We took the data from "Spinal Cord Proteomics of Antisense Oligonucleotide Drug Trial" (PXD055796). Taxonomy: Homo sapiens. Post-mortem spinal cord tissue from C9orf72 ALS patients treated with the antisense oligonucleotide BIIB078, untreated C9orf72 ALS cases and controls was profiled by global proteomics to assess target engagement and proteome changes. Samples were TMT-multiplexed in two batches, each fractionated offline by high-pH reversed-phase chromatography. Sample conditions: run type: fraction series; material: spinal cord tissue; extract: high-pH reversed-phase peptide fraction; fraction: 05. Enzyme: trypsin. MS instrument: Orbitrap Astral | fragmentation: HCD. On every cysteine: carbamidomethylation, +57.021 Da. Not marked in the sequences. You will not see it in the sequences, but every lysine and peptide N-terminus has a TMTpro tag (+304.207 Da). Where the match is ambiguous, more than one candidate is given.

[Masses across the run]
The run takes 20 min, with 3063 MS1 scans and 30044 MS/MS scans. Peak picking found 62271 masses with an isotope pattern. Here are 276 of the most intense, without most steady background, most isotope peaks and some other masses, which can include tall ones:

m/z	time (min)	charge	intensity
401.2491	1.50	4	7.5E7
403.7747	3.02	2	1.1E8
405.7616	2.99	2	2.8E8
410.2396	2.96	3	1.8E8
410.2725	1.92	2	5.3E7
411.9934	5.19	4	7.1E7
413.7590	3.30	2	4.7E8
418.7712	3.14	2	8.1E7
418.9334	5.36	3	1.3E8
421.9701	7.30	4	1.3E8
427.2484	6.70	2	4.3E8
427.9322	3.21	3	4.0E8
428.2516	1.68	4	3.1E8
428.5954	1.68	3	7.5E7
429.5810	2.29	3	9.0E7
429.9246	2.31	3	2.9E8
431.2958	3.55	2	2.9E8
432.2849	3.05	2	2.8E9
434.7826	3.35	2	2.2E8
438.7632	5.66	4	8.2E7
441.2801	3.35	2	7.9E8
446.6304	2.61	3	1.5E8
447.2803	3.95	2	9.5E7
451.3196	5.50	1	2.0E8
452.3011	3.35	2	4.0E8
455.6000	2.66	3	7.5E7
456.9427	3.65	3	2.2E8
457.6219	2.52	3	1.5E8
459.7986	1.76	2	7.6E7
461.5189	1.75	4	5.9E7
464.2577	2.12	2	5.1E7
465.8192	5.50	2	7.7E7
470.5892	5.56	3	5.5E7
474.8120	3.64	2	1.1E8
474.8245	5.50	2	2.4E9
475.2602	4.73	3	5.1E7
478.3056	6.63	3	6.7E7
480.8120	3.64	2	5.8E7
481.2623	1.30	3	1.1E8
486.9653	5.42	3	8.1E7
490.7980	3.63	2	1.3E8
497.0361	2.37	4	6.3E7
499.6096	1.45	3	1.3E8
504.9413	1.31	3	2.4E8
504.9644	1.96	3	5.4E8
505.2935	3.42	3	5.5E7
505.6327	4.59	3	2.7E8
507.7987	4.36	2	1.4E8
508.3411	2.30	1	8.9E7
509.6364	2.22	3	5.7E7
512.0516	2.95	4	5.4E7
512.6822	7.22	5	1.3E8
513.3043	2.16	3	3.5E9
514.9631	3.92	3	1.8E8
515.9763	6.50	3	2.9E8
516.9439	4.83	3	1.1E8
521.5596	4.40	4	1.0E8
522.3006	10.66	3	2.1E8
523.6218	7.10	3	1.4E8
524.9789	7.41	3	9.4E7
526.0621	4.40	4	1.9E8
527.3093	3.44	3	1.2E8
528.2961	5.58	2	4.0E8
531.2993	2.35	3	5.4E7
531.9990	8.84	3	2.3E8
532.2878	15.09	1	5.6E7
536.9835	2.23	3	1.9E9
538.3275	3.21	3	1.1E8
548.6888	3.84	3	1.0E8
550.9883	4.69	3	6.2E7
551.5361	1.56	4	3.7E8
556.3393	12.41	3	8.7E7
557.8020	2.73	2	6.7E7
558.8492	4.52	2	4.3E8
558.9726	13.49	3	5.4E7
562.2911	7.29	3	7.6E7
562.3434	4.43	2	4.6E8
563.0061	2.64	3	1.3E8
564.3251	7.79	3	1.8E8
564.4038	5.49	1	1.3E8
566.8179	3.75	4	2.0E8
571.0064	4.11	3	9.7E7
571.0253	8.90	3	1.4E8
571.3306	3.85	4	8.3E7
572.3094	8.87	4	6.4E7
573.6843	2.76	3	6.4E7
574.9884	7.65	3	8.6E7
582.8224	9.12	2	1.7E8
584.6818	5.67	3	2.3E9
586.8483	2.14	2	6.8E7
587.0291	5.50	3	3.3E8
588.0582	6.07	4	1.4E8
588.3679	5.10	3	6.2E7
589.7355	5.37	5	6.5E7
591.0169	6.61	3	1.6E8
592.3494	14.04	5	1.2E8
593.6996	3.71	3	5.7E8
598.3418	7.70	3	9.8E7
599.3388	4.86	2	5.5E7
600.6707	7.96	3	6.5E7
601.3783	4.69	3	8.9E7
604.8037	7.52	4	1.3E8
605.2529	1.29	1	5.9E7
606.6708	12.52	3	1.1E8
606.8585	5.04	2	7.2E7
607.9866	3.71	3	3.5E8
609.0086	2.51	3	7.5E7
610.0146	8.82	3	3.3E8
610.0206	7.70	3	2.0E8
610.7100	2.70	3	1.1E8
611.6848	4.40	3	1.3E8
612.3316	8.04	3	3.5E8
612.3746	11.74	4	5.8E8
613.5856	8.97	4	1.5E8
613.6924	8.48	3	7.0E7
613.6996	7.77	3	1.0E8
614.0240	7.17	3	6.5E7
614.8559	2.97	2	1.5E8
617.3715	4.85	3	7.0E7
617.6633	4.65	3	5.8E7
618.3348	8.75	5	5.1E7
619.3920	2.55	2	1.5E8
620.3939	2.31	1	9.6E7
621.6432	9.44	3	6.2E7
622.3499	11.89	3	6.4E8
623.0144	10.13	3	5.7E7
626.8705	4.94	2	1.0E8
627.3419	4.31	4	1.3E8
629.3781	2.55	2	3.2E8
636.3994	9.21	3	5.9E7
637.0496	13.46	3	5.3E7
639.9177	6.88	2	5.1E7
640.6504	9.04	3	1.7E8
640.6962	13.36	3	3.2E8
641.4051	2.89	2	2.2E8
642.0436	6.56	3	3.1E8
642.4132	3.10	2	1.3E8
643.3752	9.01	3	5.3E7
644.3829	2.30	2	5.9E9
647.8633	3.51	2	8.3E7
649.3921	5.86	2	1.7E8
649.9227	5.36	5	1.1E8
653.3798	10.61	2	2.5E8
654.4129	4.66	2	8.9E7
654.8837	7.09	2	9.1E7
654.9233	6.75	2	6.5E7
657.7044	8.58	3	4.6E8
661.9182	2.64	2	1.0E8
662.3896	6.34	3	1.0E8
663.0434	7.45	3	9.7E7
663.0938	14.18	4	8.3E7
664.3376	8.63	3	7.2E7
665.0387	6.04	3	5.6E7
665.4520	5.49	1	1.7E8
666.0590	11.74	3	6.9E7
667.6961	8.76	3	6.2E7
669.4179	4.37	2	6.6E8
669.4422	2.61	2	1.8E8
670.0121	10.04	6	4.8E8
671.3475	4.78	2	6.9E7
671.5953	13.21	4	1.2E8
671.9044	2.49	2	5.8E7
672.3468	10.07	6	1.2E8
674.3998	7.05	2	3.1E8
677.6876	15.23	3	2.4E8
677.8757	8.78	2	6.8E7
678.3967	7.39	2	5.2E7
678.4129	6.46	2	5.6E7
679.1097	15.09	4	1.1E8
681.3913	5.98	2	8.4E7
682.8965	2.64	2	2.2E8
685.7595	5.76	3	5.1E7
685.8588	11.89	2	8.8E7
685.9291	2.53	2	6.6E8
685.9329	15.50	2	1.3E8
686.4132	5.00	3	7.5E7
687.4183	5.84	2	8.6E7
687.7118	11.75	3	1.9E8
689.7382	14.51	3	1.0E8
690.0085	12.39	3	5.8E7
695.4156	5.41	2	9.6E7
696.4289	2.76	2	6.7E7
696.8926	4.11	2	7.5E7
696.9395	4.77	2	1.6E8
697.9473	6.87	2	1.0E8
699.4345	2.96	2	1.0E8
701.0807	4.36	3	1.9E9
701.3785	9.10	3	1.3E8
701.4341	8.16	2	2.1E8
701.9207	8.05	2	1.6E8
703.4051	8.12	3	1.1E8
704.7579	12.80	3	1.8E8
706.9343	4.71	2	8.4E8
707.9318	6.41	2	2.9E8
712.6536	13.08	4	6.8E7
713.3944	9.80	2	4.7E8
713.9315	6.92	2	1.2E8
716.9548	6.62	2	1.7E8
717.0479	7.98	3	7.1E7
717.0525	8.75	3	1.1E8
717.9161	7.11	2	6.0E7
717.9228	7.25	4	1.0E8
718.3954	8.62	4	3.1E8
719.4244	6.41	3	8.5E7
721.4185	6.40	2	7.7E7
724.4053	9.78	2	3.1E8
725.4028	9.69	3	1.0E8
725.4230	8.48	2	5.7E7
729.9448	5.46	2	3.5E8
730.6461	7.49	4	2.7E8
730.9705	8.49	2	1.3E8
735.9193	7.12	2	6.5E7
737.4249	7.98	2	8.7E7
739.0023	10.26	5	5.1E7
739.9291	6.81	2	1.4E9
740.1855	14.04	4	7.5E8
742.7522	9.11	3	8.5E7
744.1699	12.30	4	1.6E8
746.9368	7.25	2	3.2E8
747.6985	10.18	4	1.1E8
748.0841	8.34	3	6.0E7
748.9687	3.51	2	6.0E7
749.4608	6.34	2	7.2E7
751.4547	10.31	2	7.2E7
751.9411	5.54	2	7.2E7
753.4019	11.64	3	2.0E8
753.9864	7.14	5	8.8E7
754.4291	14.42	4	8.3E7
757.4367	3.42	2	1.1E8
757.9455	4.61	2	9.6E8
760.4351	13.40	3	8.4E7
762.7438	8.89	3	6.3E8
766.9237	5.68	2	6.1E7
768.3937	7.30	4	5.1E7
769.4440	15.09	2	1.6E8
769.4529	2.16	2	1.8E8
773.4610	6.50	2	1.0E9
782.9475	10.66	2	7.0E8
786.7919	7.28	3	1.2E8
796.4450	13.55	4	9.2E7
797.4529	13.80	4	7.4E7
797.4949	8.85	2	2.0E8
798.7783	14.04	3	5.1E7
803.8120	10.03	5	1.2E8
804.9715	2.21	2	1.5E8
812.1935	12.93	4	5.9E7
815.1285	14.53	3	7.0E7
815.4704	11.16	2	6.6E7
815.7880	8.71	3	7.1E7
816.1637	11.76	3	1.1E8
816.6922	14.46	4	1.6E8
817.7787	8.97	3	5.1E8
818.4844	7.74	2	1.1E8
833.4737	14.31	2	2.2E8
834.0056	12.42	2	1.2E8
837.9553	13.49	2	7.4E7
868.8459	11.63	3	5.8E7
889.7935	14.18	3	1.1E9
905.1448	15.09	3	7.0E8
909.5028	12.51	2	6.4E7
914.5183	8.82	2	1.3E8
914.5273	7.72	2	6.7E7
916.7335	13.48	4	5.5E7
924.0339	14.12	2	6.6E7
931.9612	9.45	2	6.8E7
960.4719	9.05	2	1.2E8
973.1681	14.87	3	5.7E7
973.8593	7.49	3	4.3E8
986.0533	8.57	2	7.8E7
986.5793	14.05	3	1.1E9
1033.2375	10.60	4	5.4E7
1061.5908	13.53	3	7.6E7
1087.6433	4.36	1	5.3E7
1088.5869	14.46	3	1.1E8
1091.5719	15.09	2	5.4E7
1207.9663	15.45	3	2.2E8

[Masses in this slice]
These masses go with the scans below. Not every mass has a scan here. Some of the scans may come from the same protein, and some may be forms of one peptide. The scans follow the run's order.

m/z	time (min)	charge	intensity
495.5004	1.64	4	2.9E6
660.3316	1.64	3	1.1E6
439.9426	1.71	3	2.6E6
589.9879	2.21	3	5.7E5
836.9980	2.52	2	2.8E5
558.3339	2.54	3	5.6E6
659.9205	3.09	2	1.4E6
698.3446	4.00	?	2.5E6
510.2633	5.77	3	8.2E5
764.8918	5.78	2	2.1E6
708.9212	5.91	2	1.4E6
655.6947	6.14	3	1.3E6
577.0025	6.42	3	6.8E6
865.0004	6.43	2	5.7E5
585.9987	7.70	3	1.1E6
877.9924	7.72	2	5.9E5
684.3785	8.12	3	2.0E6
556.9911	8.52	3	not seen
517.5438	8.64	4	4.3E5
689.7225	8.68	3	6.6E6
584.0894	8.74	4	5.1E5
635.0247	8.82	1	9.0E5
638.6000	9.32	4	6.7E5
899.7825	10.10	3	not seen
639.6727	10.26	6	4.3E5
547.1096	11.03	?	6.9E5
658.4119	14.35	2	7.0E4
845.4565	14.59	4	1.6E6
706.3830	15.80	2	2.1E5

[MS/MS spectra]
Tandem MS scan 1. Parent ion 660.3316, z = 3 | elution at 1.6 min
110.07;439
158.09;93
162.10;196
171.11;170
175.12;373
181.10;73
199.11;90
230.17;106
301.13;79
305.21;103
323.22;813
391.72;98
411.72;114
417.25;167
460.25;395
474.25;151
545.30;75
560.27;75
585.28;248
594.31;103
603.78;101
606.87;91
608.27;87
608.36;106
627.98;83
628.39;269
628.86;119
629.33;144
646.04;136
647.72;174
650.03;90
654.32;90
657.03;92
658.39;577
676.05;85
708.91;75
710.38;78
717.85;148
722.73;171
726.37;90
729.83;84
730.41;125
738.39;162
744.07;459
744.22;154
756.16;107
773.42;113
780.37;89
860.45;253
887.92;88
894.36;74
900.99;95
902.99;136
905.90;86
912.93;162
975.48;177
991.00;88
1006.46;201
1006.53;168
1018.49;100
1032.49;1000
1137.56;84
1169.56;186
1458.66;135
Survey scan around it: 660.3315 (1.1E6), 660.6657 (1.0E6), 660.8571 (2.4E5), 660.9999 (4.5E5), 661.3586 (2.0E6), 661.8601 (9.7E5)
Ranked matches:
#1 PTGSYHGDSDLQLER - 99%
From: Tubulin beta-2A chain (TUBB2A, Q13885) (or a close relative)
Assigned peaks: 110.07 = imm. H | 158.09 = y1-NH3 | 175.12 = y1 | 301.13 = YH internal | 305.21 = cleaved tag | 417.25 = y3 | 474.25 = b6++ | 545.30 = y4 | 560.27 = b8++ | 585.28 = y10++ | 603.78 = b9++ | 654.32 = p-H2O+++ | 658.39 = y5 | 717.85 = b11++ | 729.83 = y13-H2O++ | 773.42 = y6 | 780.37 = y14-H2O++ | 860.45 = y7 | 975.48 = y8 | 1032.49 = y9 | 1169.56 = y10 | 1458.66 = y13-H2O

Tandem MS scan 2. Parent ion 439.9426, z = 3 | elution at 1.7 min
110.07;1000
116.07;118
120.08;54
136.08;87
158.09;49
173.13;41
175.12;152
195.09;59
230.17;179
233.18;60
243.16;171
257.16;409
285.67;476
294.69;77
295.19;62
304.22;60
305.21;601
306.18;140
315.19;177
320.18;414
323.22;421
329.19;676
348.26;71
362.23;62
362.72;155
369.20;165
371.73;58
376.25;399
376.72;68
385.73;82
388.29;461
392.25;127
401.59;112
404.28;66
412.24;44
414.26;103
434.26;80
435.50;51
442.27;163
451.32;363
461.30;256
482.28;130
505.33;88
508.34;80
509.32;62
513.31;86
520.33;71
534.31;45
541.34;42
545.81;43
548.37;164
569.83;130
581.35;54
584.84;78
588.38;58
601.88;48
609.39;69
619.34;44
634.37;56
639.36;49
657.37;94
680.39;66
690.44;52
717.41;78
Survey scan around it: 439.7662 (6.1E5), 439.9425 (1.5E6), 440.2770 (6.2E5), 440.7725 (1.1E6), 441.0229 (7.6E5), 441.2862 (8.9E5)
Ranked matches:
#1 AHGSLKP - 95%
From: Protein HTATIP2 (HTATIP2, Q9BUP3)
Assigned peaks: 110.07 = imm. H | 116.07 = y1 | 195.09 = HG internal | 257.16 = b2++ | 285.67 = b3++ | 305.21 = cleaved tag | 320.18 = b4-H2O++ | 329.19 = b4++ | 348.26 = a1 | 376.25 = b1 | 376.72 = b5-H2O++ | 385.73 = b5++ | 434.26 = p-NH3+++ | 513.31 = b2 | 548.37 = y2 | 601.88 = b6++ | 639.36 = b4-H2O | 657.37 = b4 | 690.44 = GSLK internal

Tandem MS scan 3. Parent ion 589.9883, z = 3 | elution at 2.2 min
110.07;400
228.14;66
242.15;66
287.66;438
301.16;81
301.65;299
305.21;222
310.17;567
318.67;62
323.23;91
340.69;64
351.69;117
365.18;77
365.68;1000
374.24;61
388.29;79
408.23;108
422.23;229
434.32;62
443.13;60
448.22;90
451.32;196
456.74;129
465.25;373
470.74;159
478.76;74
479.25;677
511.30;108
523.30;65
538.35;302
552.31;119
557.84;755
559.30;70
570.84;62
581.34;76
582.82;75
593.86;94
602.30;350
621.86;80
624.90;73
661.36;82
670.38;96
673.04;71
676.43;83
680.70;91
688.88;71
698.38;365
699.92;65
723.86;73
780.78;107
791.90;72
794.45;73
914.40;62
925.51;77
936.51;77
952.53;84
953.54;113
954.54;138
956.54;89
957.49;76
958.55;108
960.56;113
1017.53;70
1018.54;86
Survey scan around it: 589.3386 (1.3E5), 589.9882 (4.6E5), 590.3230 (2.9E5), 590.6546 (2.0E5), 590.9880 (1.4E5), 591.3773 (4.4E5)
Ranked matches:
#1 CHQLNICSK - 99%
From: Catenin alpha-2 (CTNNA2, P26232) (or a close relative)
Assigned peaks: 110.07 = imm. H | 228.14 = LN internal | 242.15 = QL internal | 301.65 = b2++ | 305.21 = cleaved tag | 340.69 = y3-H2O++ | 365.68 = b3++ | 422.23 = b4++ | 451.32 = y1 | 465.25 = b1 | 470.74 = b5-NH3++ | 479.25 = b5++ | 538.35 = y2 | 602.30 = b2 | 698.38 = y3 | 794.45 = y4-NH3 | 925.51 = y5 | 957.49 = b5

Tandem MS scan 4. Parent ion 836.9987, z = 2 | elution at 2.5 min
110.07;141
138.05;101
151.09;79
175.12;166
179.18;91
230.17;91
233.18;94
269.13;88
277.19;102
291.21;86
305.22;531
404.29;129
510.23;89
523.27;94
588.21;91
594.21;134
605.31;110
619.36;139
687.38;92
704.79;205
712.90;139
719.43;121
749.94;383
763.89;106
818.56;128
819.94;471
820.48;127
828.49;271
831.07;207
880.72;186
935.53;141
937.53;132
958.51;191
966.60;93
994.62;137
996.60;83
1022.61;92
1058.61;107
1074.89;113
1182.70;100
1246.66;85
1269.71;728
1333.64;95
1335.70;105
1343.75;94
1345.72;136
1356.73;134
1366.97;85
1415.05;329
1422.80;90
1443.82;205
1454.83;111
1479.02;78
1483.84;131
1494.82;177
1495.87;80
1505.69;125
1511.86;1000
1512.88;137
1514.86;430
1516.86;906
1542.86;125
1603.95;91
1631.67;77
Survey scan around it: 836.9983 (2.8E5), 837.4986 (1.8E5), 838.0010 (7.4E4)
Ranked matches:
#1 VSEVKPSYR - 90%
From: Transcriptional regulator protein Pur-beta (PURB, Q96QR8)
Assigned peaks: 175.12 = y1 | 305.22 = cleaved tag | 404.29 = b1 | 719.43 = b4 | 749.94 = b8++ | 828.49 = p-NH3++ | 937.53 = y5-NH3 | 1182.70 = y7 | 1269.71 = y8

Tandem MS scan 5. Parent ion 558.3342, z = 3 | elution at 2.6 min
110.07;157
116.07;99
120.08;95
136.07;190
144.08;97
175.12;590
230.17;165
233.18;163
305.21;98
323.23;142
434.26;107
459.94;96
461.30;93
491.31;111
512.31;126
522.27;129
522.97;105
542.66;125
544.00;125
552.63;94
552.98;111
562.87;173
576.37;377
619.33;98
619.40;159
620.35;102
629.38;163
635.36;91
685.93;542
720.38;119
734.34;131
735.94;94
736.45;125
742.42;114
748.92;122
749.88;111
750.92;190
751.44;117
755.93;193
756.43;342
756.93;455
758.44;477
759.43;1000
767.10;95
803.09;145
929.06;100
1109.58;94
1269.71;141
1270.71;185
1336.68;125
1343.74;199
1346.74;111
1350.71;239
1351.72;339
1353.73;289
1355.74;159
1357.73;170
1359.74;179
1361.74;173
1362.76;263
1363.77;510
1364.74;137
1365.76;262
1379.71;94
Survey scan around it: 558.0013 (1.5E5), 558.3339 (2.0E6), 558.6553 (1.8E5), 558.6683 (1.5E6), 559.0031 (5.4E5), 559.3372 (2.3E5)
Ranked matches:
#1 VSEVKPSYR - 90%
From: Transcriptional regulator protein Pur-beta (PURB, Q96QR8)
Assigned peaks: 136.07 = imm. Y | 175.12 = y1 | 305.21 = cleaved tag | 491.31 = b2 | 522.27 = y4 | 576.37 = b5++ | 620.35 = b3 | 635.36 = y8++ | 1269.71 = y8 | 1270.71 = y8 iso1

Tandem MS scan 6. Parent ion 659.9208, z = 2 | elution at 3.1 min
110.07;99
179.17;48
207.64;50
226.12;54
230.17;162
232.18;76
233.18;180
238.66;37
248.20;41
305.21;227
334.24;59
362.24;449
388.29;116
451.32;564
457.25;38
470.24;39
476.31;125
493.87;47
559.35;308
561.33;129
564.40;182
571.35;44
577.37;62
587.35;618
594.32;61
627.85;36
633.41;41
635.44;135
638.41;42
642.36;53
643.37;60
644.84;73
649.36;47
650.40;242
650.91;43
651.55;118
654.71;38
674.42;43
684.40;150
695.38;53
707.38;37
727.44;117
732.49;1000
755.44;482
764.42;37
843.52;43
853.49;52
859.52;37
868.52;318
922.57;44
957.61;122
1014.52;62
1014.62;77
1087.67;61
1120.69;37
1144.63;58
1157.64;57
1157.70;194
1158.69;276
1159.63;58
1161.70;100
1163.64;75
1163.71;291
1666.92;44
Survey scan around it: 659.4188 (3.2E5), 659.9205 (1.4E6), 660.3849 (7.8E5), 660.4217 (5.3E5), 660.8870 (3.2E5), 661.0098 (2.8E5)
Ranked matches:
#1 GPQPALK - 98%
From: Protein phosphatase Slingshot homolog 3 (SSH3, Q8TE77)
Assigned peaks: 226.12 = PQ internal | 305.21 = cleaved tag | 334.24 = a1 | 362.24 = b1 | 451.32 = y1 | 559.35 = a3 | 564.40 = y2 | 587.35 = b3 | 635.44 = y3 | 650.91 = p-H2O++ | 684.40 = b4 | 727.44 = a5 | 732.49 = y4 | 755.44 = b5 | 843.52 = y5-NH3 | 868.52 = b6 | 957.61 = y6

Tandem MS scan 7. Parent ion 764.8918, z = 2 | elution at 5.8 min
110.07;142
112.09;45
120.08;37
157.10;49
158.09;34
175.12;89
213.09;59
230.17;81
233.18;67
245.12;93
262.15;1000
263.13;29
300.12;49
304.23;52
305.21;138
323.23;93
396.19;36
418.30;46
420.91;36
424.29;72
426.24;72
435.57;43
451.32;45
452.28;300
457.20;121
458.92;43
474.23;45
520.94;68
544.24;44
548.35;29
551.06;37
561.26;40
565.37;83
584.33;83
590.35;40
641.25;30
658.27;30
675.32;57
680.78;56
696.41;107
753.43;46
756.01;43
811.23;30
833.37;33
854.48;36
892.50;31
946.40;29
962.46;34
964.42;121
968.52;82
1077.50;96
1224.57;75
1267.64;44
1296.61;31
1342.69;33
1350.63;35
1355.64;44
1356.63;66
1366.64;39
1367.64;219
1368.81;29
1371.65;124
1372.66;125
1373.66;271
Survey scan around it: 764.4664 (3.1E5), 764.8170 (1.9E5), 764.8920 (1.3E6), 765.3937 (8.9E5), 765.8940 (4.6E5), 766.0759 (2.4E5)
Ranked matches:
#1 FLMGTNSPDSR - 99%
From: Inactive C-alpha-formylglycine-generating enzyme 2 (SUMF2, Q8NBJ7)
Assigned peaks: 112.09 = imm. R-NH3 | 120.08 = imm. F | 158.09 = y1-NH3 | 175.12 = y1 | 213.09 = PD internal | 245.12 = y2-NH3 | 262.15 = y2 | 300.12 = SPD internal | 305.21 = cleaved tag | 424.29 = a1 | 452.28 = b1 | 457.20 = y4-NH3 | 474.23 = y4 | 544.24 = y5-NH3 | 561.26 = y5 | 565.37 = b2 | 658.27 = y6-NH3 | 696.41 = b3 | 753.43 = b4 | 833.37 = y8 | 854.48 = b5 | 946.40 = y9-H2O | 964.42 = y9 | 968.52 = b6 | 1077.50 = y10 | 1267.64 = b9

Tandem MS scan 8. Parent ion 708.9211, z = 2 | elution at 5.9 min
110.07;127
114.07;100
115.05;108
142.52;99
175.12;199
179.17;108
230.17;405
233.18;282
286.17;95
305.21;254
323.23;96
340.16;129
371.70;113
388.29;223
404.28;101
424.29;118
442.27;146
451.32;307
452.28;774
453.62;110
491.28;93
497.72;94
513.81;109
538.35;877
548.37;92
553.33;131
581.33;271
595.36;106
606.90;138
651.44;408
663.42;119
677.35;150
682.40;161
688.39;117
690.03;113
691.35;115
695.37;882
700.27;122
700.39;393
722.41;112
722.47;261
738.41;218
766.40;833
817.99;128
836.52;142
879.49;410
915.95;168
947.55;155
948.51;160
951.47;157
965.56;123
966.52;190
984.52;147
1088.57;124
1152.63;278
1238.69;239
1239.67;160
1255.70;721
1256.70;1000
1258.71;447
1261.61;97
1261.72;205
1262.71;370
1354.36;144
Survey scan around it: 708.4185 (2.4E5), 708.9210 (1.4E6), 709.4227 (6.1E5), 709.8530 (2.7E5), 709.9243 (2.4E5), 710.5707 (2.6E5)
Ranked matches:
#1 FENALSK - 99%
From: Calcium/calmodulin-dependent protein kinase type II subunit delta (CAMK2D, Q13557)
Assigned peaks: 305.21 = cleaved tag | 424.29 = a1 | 451.32 = y1 | 452.28 = b1 | 538.35 = y2 | 553.33 = a2 | 581.33 = b2 | 651.44 = y3 | 677.35 = b3-H2O | 695.37 = b3 | 722.47 = y4 | 738.41 = a4 | 766.40 = b4 | 836.52 = y5 | 879.49 = b5 | 947.55 = y6-H2O | 948.51 = b6-H2O | 965.56 = y6 | 966.52 = b6

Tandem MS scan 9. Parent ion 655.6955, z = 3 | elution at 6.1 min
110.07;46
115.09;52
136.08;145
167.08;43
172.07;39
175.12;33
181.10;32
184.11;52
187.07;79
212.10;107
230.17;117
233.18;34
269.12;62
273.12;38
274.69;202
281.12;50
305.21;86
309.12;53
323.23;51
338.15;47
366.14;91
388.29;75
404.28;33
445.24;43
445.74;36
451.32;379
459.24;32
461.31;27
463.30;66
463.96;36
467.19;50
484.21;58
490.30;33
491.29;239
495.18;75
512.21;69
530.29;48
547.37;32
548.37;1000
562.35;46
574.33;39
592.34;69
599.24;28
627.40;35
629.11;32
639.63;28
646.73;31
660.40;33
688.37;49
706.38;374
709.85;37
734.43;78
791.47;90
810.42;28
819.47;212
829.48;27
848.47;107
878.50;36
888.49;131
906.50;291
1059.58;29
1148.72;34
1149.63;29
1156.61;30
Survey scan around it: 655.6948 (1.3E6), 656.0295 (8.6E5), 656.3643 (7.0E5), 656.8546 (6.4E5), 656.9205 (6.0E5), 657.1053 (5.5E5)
Ranked matches:
#1 WTNLSPNGGGEPK - 99%
From: Superoxide dismutase [Mn], mitochondrial (SOD2, P04179)
Assigned peaks: 172.07 = NG internal | 184.11 = PN-CO internal | 187.07 = GE internal | 212.10 = PN internal | 269.12 = PNG internal | 274.69 = y2++ | 305.21 = cleaved tag | 451.32 = y1 | 463.30 = a1 | 491.29 = b1 | 512.21 = PNGGGE internal | 530.29 = y8++ | 548.37 = y2 | 574.33 = b2-H2O | 592.34 = b2 | 660.40 = y3-NH3 | 688.37 = b3-H2O | 706.38 = b3 | 734.43 = y4 | 791.47 = y5 | 819.47 = b4 | 848.47 = y6 | 878.50 = a5 | 888.49 = b5-H2O | 906.50 = b5 | 1059.58 = y8 | 1156.61 = b8-H2O

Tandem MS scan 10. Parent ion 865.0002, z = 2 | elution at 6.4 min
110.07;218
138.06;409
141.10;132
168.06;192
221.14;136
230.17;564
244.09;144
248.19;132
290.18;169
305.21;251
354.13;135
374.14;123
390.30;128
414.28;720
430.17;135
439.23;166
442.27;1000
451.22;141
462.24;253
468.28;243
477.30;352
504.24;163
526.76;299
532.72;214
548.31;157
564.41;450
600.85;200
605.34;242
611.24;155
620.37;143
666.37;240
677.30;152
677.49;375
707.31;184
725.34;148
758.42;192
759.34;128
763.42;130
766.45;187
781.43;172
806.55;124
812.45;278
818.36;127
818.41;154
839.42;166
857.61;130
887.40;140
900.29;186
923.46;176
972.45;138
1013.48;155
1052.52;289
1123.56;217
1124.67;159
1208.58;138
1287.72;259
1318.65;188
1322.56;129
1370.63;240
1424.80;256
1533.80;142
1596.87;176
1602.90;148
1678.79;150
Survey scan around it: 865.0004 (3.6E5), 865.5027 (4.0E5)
Ranked matches:
#1 HYGFNEILK - 95%
From: TBC1 domain family member 15 (TBC1D15, Q8TC07)
Assigned peaks: 110.07 = imm. H | 305.21 = cleaved tag | 414.28 = a1 | 442.27 = b1 | 462.24 = b5++ | 504.24 = FNEI internal | 526.76 = b6++ | 564.41 = y2 | 605.34 = b2 | 677.49 = y3 | 923.46 = b5 | 1052.52 = b6 | 1124.67 = y7 | 1287.72 = y8

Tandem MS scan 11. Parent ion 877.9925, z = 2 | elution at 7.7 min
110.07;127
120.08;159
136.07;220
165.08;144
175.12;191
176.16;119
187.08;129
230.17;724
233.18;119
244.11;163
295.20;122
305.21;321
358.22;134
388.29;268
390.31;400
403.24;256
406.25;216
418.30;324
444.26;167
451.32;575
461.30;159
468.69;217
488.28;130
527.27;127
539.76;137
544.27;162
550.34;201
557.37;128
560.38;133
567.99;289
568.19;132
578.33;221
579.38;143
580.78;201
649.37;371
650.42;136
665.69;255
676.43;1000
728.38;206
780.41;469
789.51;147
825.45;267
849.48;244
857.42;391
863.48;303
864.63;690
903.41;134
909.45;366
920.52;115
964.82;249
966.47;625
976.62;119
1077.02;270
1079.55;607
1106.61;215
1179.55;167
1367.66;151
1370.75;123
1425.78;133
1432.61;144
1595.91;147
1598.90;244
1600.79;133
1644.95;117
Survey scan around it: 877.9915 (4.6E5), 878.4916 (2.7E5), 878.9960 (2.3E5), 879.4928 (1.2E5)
Ranked matches:
#1 ICAMEGLPQK - 99%
From: Afamin (AFM, P43652)
Assigned peaks: 305.21 = cleaved tag | 390.31 = a1 | 418.30 = b1 | 451.32 = y1 | 550.34 = a2 | 578.33 = b2 | 579.38 = y2 | 649.37 = b3 | 676.43 = y3 | 780.41 = b4 | 789.51 = y4 | 909.45 = b5 | 966.47 = b6 | 1079.55 = b7 | 1106.61 = y7

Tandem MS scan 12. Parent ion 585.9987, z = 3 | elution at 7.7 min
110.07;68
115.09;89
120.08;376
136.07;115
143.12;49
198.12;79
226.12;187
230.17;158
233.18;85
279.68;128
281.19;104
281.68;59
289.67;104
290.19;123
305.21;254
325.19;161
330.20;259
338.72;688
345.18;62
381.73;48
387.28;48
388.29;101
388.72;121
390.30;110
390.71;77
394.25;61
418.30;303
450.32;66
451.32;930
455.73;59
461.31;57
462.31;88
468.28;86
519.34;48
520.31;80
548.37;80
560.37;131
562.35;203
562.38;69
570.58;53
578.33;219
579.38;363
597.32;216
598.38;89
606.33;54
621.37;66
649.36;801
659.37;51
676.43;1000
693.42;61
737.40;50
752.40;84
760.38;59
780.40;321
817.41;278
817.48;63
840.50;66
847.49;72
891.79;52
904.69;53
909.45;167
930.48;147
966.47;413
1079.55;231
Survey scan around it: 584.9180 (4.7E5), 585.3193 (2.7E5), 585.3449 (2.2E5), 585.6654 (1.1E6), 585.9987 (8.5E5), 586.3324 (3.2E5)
Ranked matches:
#1 ICAMEGLPQK with an M+1 precursor - 99%
From: Afamin (AFM, P43652)
Assigned peaks: 198.12 = PQ-CO internal | 226.12 = PQ internal | 281.68 = y2-NH3++ | 290.19 = y2++ | 305.21 = cleaved tag | 330.20 = y3-NH3++ | 338.72 = y3++ | 390.30 = a1 | 418.30 = b1 | 451.32 = y1 | 562.35 = y2-NH3 | 578.33 = b2 | 579.38 = y2 | 621.37 = a3 | 649.36 = b3 | 676.43 = y3 | 780.40 = b4 | 909.45 = b5 | 966.47 = b6 | 1079.55 = b7

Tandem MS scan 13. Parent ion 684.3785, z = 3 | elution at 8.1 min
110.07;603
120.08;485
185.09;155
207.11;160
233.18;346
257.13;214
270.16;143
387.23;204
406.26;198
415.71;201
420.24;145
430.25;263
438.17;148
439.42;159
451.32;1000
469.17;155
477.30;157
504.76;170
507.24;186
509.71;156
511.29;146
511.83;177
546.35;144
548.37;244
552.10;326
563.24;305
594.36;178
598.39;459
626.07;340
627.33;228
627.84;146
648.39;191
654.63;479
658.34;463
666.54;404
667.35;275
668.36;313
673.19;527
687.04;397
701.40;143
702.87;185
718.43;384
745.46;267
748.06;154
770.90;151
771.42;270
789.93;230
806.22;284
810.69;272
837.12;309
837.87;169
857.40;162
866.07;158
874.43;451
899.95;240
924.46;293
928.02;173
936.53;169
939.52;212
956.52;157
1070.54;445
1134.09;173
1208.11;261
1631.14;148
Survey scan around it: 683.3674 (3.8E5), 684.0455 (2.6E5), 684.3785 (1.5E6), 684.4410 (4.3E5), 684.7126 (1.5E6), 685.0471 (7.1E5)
Ranked matches: no confident match

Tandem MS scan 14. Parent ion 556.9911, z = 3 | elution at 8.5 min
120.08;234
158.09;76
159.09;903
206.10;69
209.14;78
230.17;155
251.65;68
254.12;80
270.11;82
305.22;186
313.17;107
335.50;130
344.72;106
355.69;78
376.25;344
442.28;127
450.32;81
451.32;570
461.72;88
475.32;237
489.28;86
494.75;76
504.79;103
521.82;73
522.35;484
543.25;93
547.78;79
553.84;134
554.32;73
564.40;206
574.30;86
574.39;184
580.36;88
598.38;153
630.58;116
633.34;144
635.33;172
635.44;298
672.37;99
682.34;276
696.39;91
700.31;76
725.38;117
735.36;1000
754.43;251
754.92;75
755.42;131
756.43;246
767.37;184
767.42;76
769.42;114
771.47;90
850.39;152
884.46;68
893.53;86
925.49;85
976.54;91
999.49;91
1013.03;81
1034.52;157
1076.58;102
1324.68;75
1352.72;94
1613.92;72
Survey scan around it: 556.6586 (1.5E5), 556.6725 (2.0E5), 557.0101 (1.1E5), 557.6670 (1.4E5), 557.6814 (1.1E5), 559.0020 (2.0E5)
Ranked matches:
#1 NNSDWLLAK - 95%
From: NAD-capped RNA hydrolase NUDT12 (NUDT12, Q9BQG2)
Assigned peaks: 159.09 = imm. W | 451.32 = y1 | 522.35 = y2 | 635.44 = y3 | 735.36 = b4 | 1034.52 = b6

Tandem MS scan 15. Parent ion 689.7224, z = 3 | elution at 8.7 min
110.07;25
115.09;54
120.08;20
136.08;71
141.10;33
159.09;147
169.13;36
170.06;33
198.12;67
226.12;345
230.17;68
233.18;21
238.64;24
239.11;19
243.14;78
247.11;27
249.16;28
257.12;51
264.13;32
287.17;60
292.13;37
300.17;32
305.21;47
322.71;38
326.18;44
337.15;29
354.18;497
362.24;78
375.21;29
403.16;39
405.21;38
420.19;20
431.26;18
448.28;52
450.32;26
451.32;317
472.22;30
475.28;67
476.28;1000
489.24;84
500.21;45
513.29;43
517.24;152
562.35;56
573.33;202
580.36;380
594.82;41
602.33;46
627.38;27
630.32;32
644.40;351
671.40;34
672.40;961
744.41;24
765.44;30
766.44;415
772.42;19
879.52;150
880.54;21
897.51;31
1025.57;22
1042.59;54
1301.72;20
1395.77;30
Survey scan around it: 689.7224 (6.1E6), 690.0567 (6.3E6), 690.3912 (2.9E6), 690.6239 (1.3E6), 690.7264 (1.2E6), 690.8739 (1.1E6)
Ranked matches:
#1 GNPVPQQYLWEK - 99%
From: Cell adhesion molecule 3 (CADM3, Q8N126)
Assigned peaks: 136.08 = imm. Y | 159.09 = imm. W | 198.12 = PQ-CO internal | 226.12 = PQ internal | 257.12 = QQ internal | 264.13 = QY-CO internal | 292.13 = QY internal | 305.21 = cleaved tag | 354.18 = PQQ internal | 362.24 = b1 | 375.21 = y3-NH3++ | 405.21 = QYL internal | 420.19 = QQY internal | 431.26 = y4-H2O++ | 448.28 = a2 | 451.32 = y1 | 476.28 = b2 | 513.29 = y5-NH3++ | 517.24 = PQQY internal | 562.35 = y2-H2O | 573.33 = b3 | 580.36 = y2 | 630.32 = PQQYL internal | 644.40 = a4 | 672.40 = b4 | 766.44 = y3 | 879.52 = y4 | 897.51 = b6 | 1025.57 = b7 | 1042.59 = y5 | 1301.72 = b9 | 1395.77 = y8

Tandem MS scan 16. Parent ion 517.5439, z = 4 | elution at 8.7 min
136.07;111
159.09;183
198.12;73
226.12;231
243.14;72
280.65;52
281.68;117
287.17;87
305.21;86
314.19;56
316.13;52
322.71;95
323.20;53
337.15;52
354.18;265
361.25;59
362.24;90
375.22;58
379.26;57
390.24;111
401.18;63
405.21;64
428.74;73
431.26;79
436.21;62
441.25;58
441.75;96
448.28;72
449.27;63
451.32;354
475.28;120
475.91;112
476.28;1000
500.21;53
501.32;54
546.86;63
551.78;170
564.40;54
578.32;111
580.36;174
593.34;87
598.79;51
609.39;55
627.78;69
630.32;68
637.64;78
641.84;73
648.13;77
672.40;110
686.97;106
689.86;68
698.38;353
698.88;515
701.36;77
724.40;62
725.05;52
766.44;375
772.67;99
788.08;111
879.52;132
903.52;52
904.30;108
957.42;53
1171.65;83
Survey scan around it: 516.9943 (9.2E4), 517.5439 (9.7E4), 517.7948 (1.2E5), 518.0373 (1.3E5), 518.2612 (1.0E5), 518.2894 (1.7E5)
Same neutral mass as scan 15, in a different charge state and at about the same time. Shared peaks include that scan's b1, b2, b4, y1, y2, y3 and y4.
Ranked matches:
#1 GNPVPQQYLWEK - 99%
From: Cell adhesion molecule 3 (CADM3, Q8N126)
Assigned peaks: 136.07 = imm. Y | 159.09 = imm. W | 198.12 = PQ-CO internal | 226.12 = PQ internal | 281.68 = y2-H2O++ | 305.21 = cleaved tag | 354.18 = PQQ internal | 362.24 = b1 | 405.21 = QYL internal | 448.28 = a2 | 451.32 = y1 | 476.28 = b2 | 580.36 = y2 | 630.32 = PQQYL internal | 672.40 = b4 | 698.38 = y8++ | 698.88 = y8++ iso1 | 766.44 = y3 | 879.52 = y4

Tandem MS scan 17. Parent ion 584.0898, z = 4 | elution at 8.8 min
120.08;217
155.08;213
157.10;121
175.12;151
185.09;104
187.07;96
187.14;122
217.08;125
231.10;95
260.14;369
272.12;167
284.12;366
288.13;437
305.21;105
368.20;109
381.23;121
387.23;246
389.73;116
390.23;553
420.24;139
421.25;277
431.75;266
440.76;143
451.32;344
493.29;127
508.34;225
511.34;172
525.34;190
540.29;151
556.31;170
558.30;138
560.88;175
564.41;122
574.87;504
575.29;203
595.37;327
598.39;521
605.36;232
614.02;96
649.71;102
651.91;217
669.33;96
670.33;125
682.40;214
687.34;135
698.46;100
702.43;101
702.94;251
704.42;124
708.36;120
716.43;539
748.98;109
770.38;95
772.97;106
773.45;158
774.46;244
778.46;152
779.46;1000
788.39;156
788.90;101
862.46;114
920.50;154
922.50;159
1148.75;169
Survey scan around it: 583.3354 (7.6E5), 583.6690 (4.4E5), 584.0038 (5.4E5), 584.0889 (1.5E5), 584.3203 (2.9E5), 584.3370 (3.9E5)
Ranked matches:
#1 LPRPLPAVPGELTEATPNR with an M+1 precursor - 90%
From: Alpha-N-acetylglucosaminidase (NAGLU, P54802)
Assigned peaks: 175.12 = y1 | 284.12 = PGE internal | 305.21 = cleaved tag | 368.20 = y3-H2O | 525.34 = b7++ | 540.29 = y5-H2O | 558.30 = y5 | 574.87 = b8++ | 651.91 = b10++ | 669.33 = y6-H2O | 670.33 = y6-H2O iso1 | 687.34 = y6 | 716.43 = b11++ | 770.38 = y7-H2O | 772.97 = b12++ | 788.39 = y7 | 1148.75 = b8

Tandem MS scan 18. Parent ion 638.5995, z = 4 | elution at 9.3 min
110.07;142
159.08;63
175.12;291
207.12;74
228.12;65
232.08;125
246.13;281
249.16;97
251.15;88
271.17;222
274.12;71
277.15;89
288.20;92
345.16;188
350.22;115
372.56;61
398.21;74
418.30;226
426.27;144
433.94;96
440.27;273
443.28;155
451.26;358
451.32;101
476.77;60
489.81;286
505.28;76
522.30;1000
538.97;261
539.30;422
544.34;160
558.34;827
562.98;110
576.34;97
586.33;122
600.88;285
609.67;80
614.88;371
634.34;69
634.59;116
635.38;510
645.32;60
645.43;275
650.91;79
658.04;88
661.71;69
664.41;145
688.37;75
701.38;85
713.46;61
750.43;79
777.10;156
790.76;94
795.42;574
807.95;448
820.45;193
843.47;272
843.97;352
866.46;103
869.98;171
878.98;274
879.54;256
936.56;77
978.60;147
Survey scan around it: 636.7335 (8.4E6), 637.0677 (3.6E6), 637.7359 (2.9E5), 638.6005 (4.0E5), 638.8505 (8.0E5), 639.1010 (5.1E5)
Ranked matches:
#1 ILNPHVHLVGDDAACIAYIR - 99%
From: Calcium/calmodulin-dependent protein kinase type II subunit delta (CAMK2D, Q13557)
Assigned peaks: 110.07 = imm. H | 175.12 = y1 | 232.08 = AC internal | 246.13 = CI-CO internal | 251.15 = HL internal | 271.17 = y2-NH3 | 274.12 = CI internal | 277.15 = YI internal | 288.20 = y2 | 345.16 = ACI internal | 350.22 = VHL internal | 372.56 = b7+++ | 398.21 = y6++ | 418.30 = b1 | 440.27 = b5++ | 443.28 = b9+++ | 451.26 = y3 | 489.81 = b6++ | 505.28 = y4-NH3 | 522.30 = y4 | 538.97 = b12+++ | 539.30 = b12+++ iso1 | 558.34 = b7++ | 586.33 = b14+++ | 614.88 = b8++ | 634.34 = p-NH3++++ | 634.59 = p-NH3++++ iso1 | 635.38 = y5 | 645.43 = b3 | 664.41 = b9++ | 750.43 = b11++ | 795.42 = y6 | 807.95 = b12++ | 843.47 = b13++ | 843.97 = b13++ iso1 | 866.46 = y7 | 869.98 = b14-H2O++ | 878.98 = b14++ | 879.54 = b5 | 978.60 = b6

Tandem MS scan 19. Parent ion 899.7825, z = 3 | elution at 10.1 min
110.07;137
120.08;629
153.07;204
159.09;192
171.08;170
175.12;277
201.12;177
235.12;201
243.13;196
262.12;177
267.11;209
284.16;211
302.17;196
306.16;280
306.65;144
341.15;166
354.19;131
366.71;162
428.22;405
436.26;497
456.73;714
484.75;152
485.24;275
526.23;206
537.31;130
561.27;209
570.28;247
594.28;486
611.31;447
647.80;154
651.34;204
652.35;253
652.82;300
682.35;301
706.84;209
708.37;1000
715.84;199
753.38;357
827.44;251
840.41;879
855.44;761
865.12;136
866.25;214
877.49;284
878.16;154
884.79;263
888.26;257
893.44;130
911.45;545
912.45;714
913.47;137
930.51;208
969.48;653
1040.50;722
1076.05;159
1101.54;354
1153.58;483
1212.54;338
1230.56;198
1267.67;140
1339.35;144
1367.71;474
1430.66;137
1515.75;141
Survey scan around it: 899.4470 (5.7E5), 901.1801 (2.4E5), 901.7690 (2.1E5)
Ranked matches:
#1 MTGGGFGGCTVTLLEASAAPHAMR with an M+1 precursor - 99%
From: Galactokinase (GALK1, P51570)
Assigned peaks: 110.07 = imm. H | 120.08 = imm. F | 175.12 = y1 | 201.12 = TV internal | 235.12 = PH internal | 243.13 = LE internal | 262.12 = GGF internal | 284.16 = TVT-H2O internal | 302.17 = TVT internal | 306.16 = y2 | 436.26 = b1 | 537.31 = b2 | 594.28 = y5-NH3 | 611.31 = y5 | 651.34 = b4 | 652.35 = b4 iso1 | 682.35 = y6 | 708.37 = b5 | 753.38 = y7 | 827.44 = a6 | 840.41 = y8 | 855.44 = b6 | 893.44 = p-H2O+++ | 911.45 = y9 | 912.45 = b7 | 969.48 = b8 | 1040.50 = y10 | 1153.58 = y11 | 1212.54 = b10-H2O | 1230.56 = b10 | 1367.71 = y13 | 1430.66 = b12

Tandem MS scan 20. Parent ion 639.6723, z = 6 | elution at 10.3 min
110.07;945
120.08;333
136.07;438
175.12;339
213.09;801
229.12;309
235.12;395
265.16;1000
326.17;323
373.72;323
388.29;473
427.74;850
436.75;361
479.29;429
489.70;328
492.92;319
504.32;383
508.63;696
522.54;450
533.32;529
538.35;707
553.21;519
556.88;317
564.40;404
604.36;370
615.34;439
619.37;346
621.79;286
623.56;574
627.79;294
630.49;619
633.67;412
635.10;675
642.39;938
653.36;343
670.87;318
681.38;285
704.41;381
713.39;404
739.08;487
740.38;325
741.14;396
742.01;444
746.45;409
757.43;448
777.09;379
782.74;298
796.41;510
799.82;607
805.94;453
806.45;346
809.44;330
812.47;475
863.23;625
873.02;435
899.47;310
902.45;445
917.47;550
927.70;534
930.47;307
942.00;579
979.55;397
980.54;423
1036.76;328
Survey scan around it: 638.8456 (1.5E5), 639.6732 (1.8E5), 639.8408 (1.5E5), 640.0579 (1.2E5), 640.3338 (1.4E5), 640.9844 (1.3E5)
Ranked matches:
#1 HSLPDLPYDYGALEPHINAQIMQLHHSK - 90%
From: Superoxide dismutase [Mn], mitochondrial (SOD2, P04179)
Assigned peaks: 110.07 = imm. H | 136.07 = imm. Y | 265.16 = b2++ | 427.74 = b5++ | 538.35 = y2 | 642.39 = b3 | 653.36 = y14+++ | 704.41 = y9-H2O++ | 713.39 = y9++ | 805.94 = y11++ | 812.47 = y4 | 979.55 = y14++

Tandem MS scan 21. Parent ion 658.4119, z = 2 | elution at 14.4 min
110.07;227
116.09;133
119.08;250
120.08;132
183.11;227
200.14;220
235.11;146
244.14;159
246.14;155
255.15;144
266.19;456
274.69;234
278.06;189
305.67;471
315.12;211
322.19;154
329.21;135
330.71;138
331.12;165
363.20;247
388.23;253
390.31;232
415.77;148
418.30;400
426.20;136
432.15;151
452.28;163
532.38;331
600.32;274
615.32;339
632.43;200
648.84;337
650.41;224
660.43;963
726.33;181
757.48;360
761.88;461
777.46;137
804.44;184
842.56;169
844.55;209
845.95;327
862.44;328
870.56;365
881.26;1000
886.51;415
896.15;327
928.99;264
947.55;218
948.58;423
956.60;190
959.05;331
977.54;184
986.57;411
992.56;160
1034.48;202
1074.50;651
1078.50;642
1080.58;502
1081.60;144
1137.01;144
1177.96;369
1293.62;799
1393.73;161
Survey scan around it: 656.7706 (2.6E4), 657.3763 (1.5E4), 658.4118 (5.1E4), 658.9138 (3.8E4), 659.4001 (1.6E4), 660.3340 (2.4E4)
Ranked matches:
#1 LLEPLVTQV - 60%
From: Catenin alpha-2 (CTNNA2, P26232) (or a close relative), if the peptide is right
Assigned peaks: 246.14 = y2 | 390.31 = a1 | 418.30 = b1 | 632.43 = a3 | 660.43 = b3 | 757.48 = b4 | 870.56 = b5

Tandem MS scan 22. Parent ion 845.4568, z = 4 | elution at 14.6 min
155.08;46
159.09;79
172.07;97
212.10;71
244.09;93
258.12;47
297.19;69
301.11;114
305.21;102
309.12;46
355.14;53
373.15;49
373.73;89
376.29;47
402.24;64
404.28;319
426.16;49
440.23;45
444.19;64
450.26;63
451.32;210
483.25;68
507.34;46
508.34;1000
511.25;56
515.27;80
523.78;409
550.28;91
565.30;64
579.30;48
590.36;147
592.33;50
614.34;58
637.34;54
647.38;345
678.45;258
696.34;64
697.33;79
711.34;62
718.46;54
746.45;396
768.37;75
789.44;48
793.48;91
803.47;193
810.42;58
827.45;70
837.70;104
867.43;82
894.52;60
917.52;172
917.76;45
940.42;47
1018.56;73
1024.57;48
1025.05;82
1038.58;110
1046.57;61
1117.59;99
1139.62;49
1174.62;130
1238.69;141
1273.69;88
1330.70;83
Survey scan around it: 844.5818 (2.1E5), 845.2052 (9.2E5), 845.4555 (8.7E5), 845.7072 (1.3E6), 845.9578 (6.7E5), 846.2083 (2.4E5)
Ranked matches:
#1 VWGVGNEAGVGPGLGEWAVVTGSTDGIGK with an M+1 precursor - 99%
From: Very-long-chain 3-oxoacyl-CoA reductase (HSD17B12, Q53GQ0)
Assigned peaks: 155.08 = GP internal | 159.09 = imm. W | 172.07 = GN internal | 212.10 = GPG internal | 244.09 = NE internal | 258.12 = WA internal | 301.11 = GNE internal | 305.21 = cleaved tag | 355.14 = GEW-H2O internal | 373.15 = GEW internal | 376.29 = a1 | 404.28 = b1 | 444.19 = GEWA internal | 451.32 = y1 | 508.34 = y2 | 590.36 = b2 | 647.38 = b3 | 678.45 = y4 | 718.46 = a4 | 746.45 = b4 | 789.44 = y13-NH3++ | 793.48 = y5 | 803.47 = b5 | 894.52 = y6 | 917.52 = b6 | 1018.56 = a7 | 1038.58 = y8 | 1046.57 = b7 | 1117.59 = b8 | 1139.62 = y9 | 1174.62 = b9 | 1238.69 = y10 | 1273.69 = b10 | 1330.70 = b11

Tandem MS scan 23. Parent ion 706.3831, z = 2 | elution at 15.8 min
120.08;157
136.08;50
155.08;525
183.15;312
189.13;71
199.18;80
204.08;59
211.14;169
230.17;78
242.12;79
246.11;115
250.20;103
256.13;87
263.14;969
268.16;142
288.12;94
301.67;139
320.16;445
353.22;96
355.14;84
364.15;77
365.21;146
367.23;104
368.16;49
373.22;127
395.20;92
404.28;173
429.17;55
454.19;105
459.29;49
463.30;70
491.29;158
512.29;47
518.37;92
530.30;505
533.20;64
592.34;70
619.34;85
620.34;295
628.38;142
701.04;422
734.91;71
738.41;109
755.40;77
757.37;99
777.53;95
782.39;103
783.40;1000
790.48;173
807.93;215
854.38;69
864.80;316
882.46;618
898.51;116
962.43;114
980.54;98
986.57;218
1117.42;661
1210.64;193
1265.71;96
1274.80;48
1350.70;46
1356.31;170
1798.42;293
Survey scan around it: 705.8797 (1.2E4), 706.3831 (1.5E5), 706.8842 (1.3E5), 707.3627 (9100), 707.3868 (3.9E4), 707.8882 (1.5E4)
Ranked matches:
#1 WEYVPLGPF - 99%
From: Fumarylacetoacetase (FAH, P16930)
Assigned peaks: 120.08 = imm. F | 136.08 = imm. Y | 263.14 = y2 | 268.16 = PLG internal | 320.16 = y3 | 365.21 = PLGP internal | 367.23 = VPLG internal | 463.30 = a1 | 491.29 = b1 | 530.30 = y5 | 592.34 = a2 | 620.34 = b2 | 755.40 = a3 | 783.40 = b3 | 882.46 = b4

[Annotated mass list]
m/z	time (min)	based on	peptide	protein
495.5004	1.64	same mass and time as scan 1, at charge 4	PTGSYHGDSDLQLER	TUBB2A (or a close relative)
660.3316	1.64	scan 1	PTGSYHGDSDLQLER	TUBB2A (or a close relative)
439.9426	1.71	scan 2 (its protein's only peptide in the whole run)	AHGSLKP	HTATIP2 (rests on one peptide)
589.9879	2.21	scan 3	CHQLNICSK	CTNNA2 (or a close relative)
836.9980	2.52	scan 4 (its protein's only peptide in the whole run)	VSEVKPSYR	PURB (rests on one peptide)
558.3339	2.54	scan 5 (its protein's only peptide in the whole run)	VSEVKPSYR	PURB (rests on one peptide)
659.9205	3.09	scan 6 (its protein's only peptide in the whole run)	GPQPALK	SSH3 (rests on one peptide)
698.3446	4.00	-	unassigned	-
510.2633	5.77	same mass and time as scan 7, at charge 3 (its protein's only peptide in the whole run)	FLMGTNSPDSR	SUMF2 (rests on one peptide)
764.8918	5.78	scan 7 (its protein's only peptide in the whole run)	FLMGTNSPDSR	SUMF2 (rests on one peptide)
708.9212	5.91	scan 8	FENALSK	CAMK2D
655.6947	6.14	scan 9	WTNLSPNGGGEPK	SOD2
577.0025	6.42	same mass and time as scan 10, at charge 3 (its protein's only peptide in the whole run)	HYGFNEILK	TBC1D15 (rests on one peptide)
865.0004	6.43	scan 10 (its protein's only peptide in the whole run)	HYGFNEILK	TBC1D15 (rests on one peptide)
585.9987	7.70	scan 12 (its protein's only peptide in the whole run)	ICAMEGLPQK with an M+1 precursor	AFM (rests on one peptide)
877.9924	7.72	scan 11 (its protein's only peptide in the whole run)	ICAMEGLPQK	AFM (rests on one peptide)
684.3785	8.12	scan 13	unassigned	-
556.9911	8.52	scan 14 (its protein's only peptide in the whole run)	NNSDWLLAK	NUDT12 (rests on one peptide)
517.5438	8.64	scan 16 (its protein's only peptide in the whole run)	GNPVPQQYLWEK	CADM3 (rests on one peptide)
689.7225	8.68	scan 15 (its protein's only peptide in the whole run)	GNPVPQQYLWEK	CADM3 (rests on one peptide)
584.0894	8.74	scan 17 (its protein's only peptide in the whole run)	LPRPLPAVPGELTEATPNR with an M+1 precursor	NAGLU (rests on one peptide)
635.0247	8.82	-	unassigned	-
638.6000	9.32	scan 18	ILNPHVHLVGDDAACIAYIR	CAMK2D
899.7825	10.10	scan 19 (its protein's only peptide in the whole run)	MTGGGFGGCTVTLLEASAAPHAMR with an M+1 precursor	GALK1 (rests on one peptide)
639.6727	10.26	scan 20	HSLPDLPYDYGALEPHINAQIMQLHHSK	SOD2
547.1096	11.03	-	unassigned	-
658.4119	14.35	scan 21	LLEPLVTQV (uncertain)	CTNNA2 (or a close relative), if the peptide is right
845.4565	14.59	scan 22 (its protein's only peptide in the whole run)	VWGVGNEAGVGPGLGEWAVVTGSTDGIGK with an M+1 precursor	HSD17B12 (rests on one peptide)
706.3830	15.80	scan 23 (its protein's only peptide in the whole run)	WEYVPLGPF	FAH (rests on one peptide)

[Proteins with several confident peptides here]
- Scans 8 and 18: 2 peptides of Calcium/calmodulin-dependent protein kinase type II subunit delta (CAMK2D, Q13557). These scans cover residues 399-405 and 414-433 of its 499 residues.
- Scans 9 and 20: 2 peptides of Superoxide dismutase [Mn], mitochondrial (SOD2, P04179). These scans cover residues 26-53 and 102-114 of its 222 residues.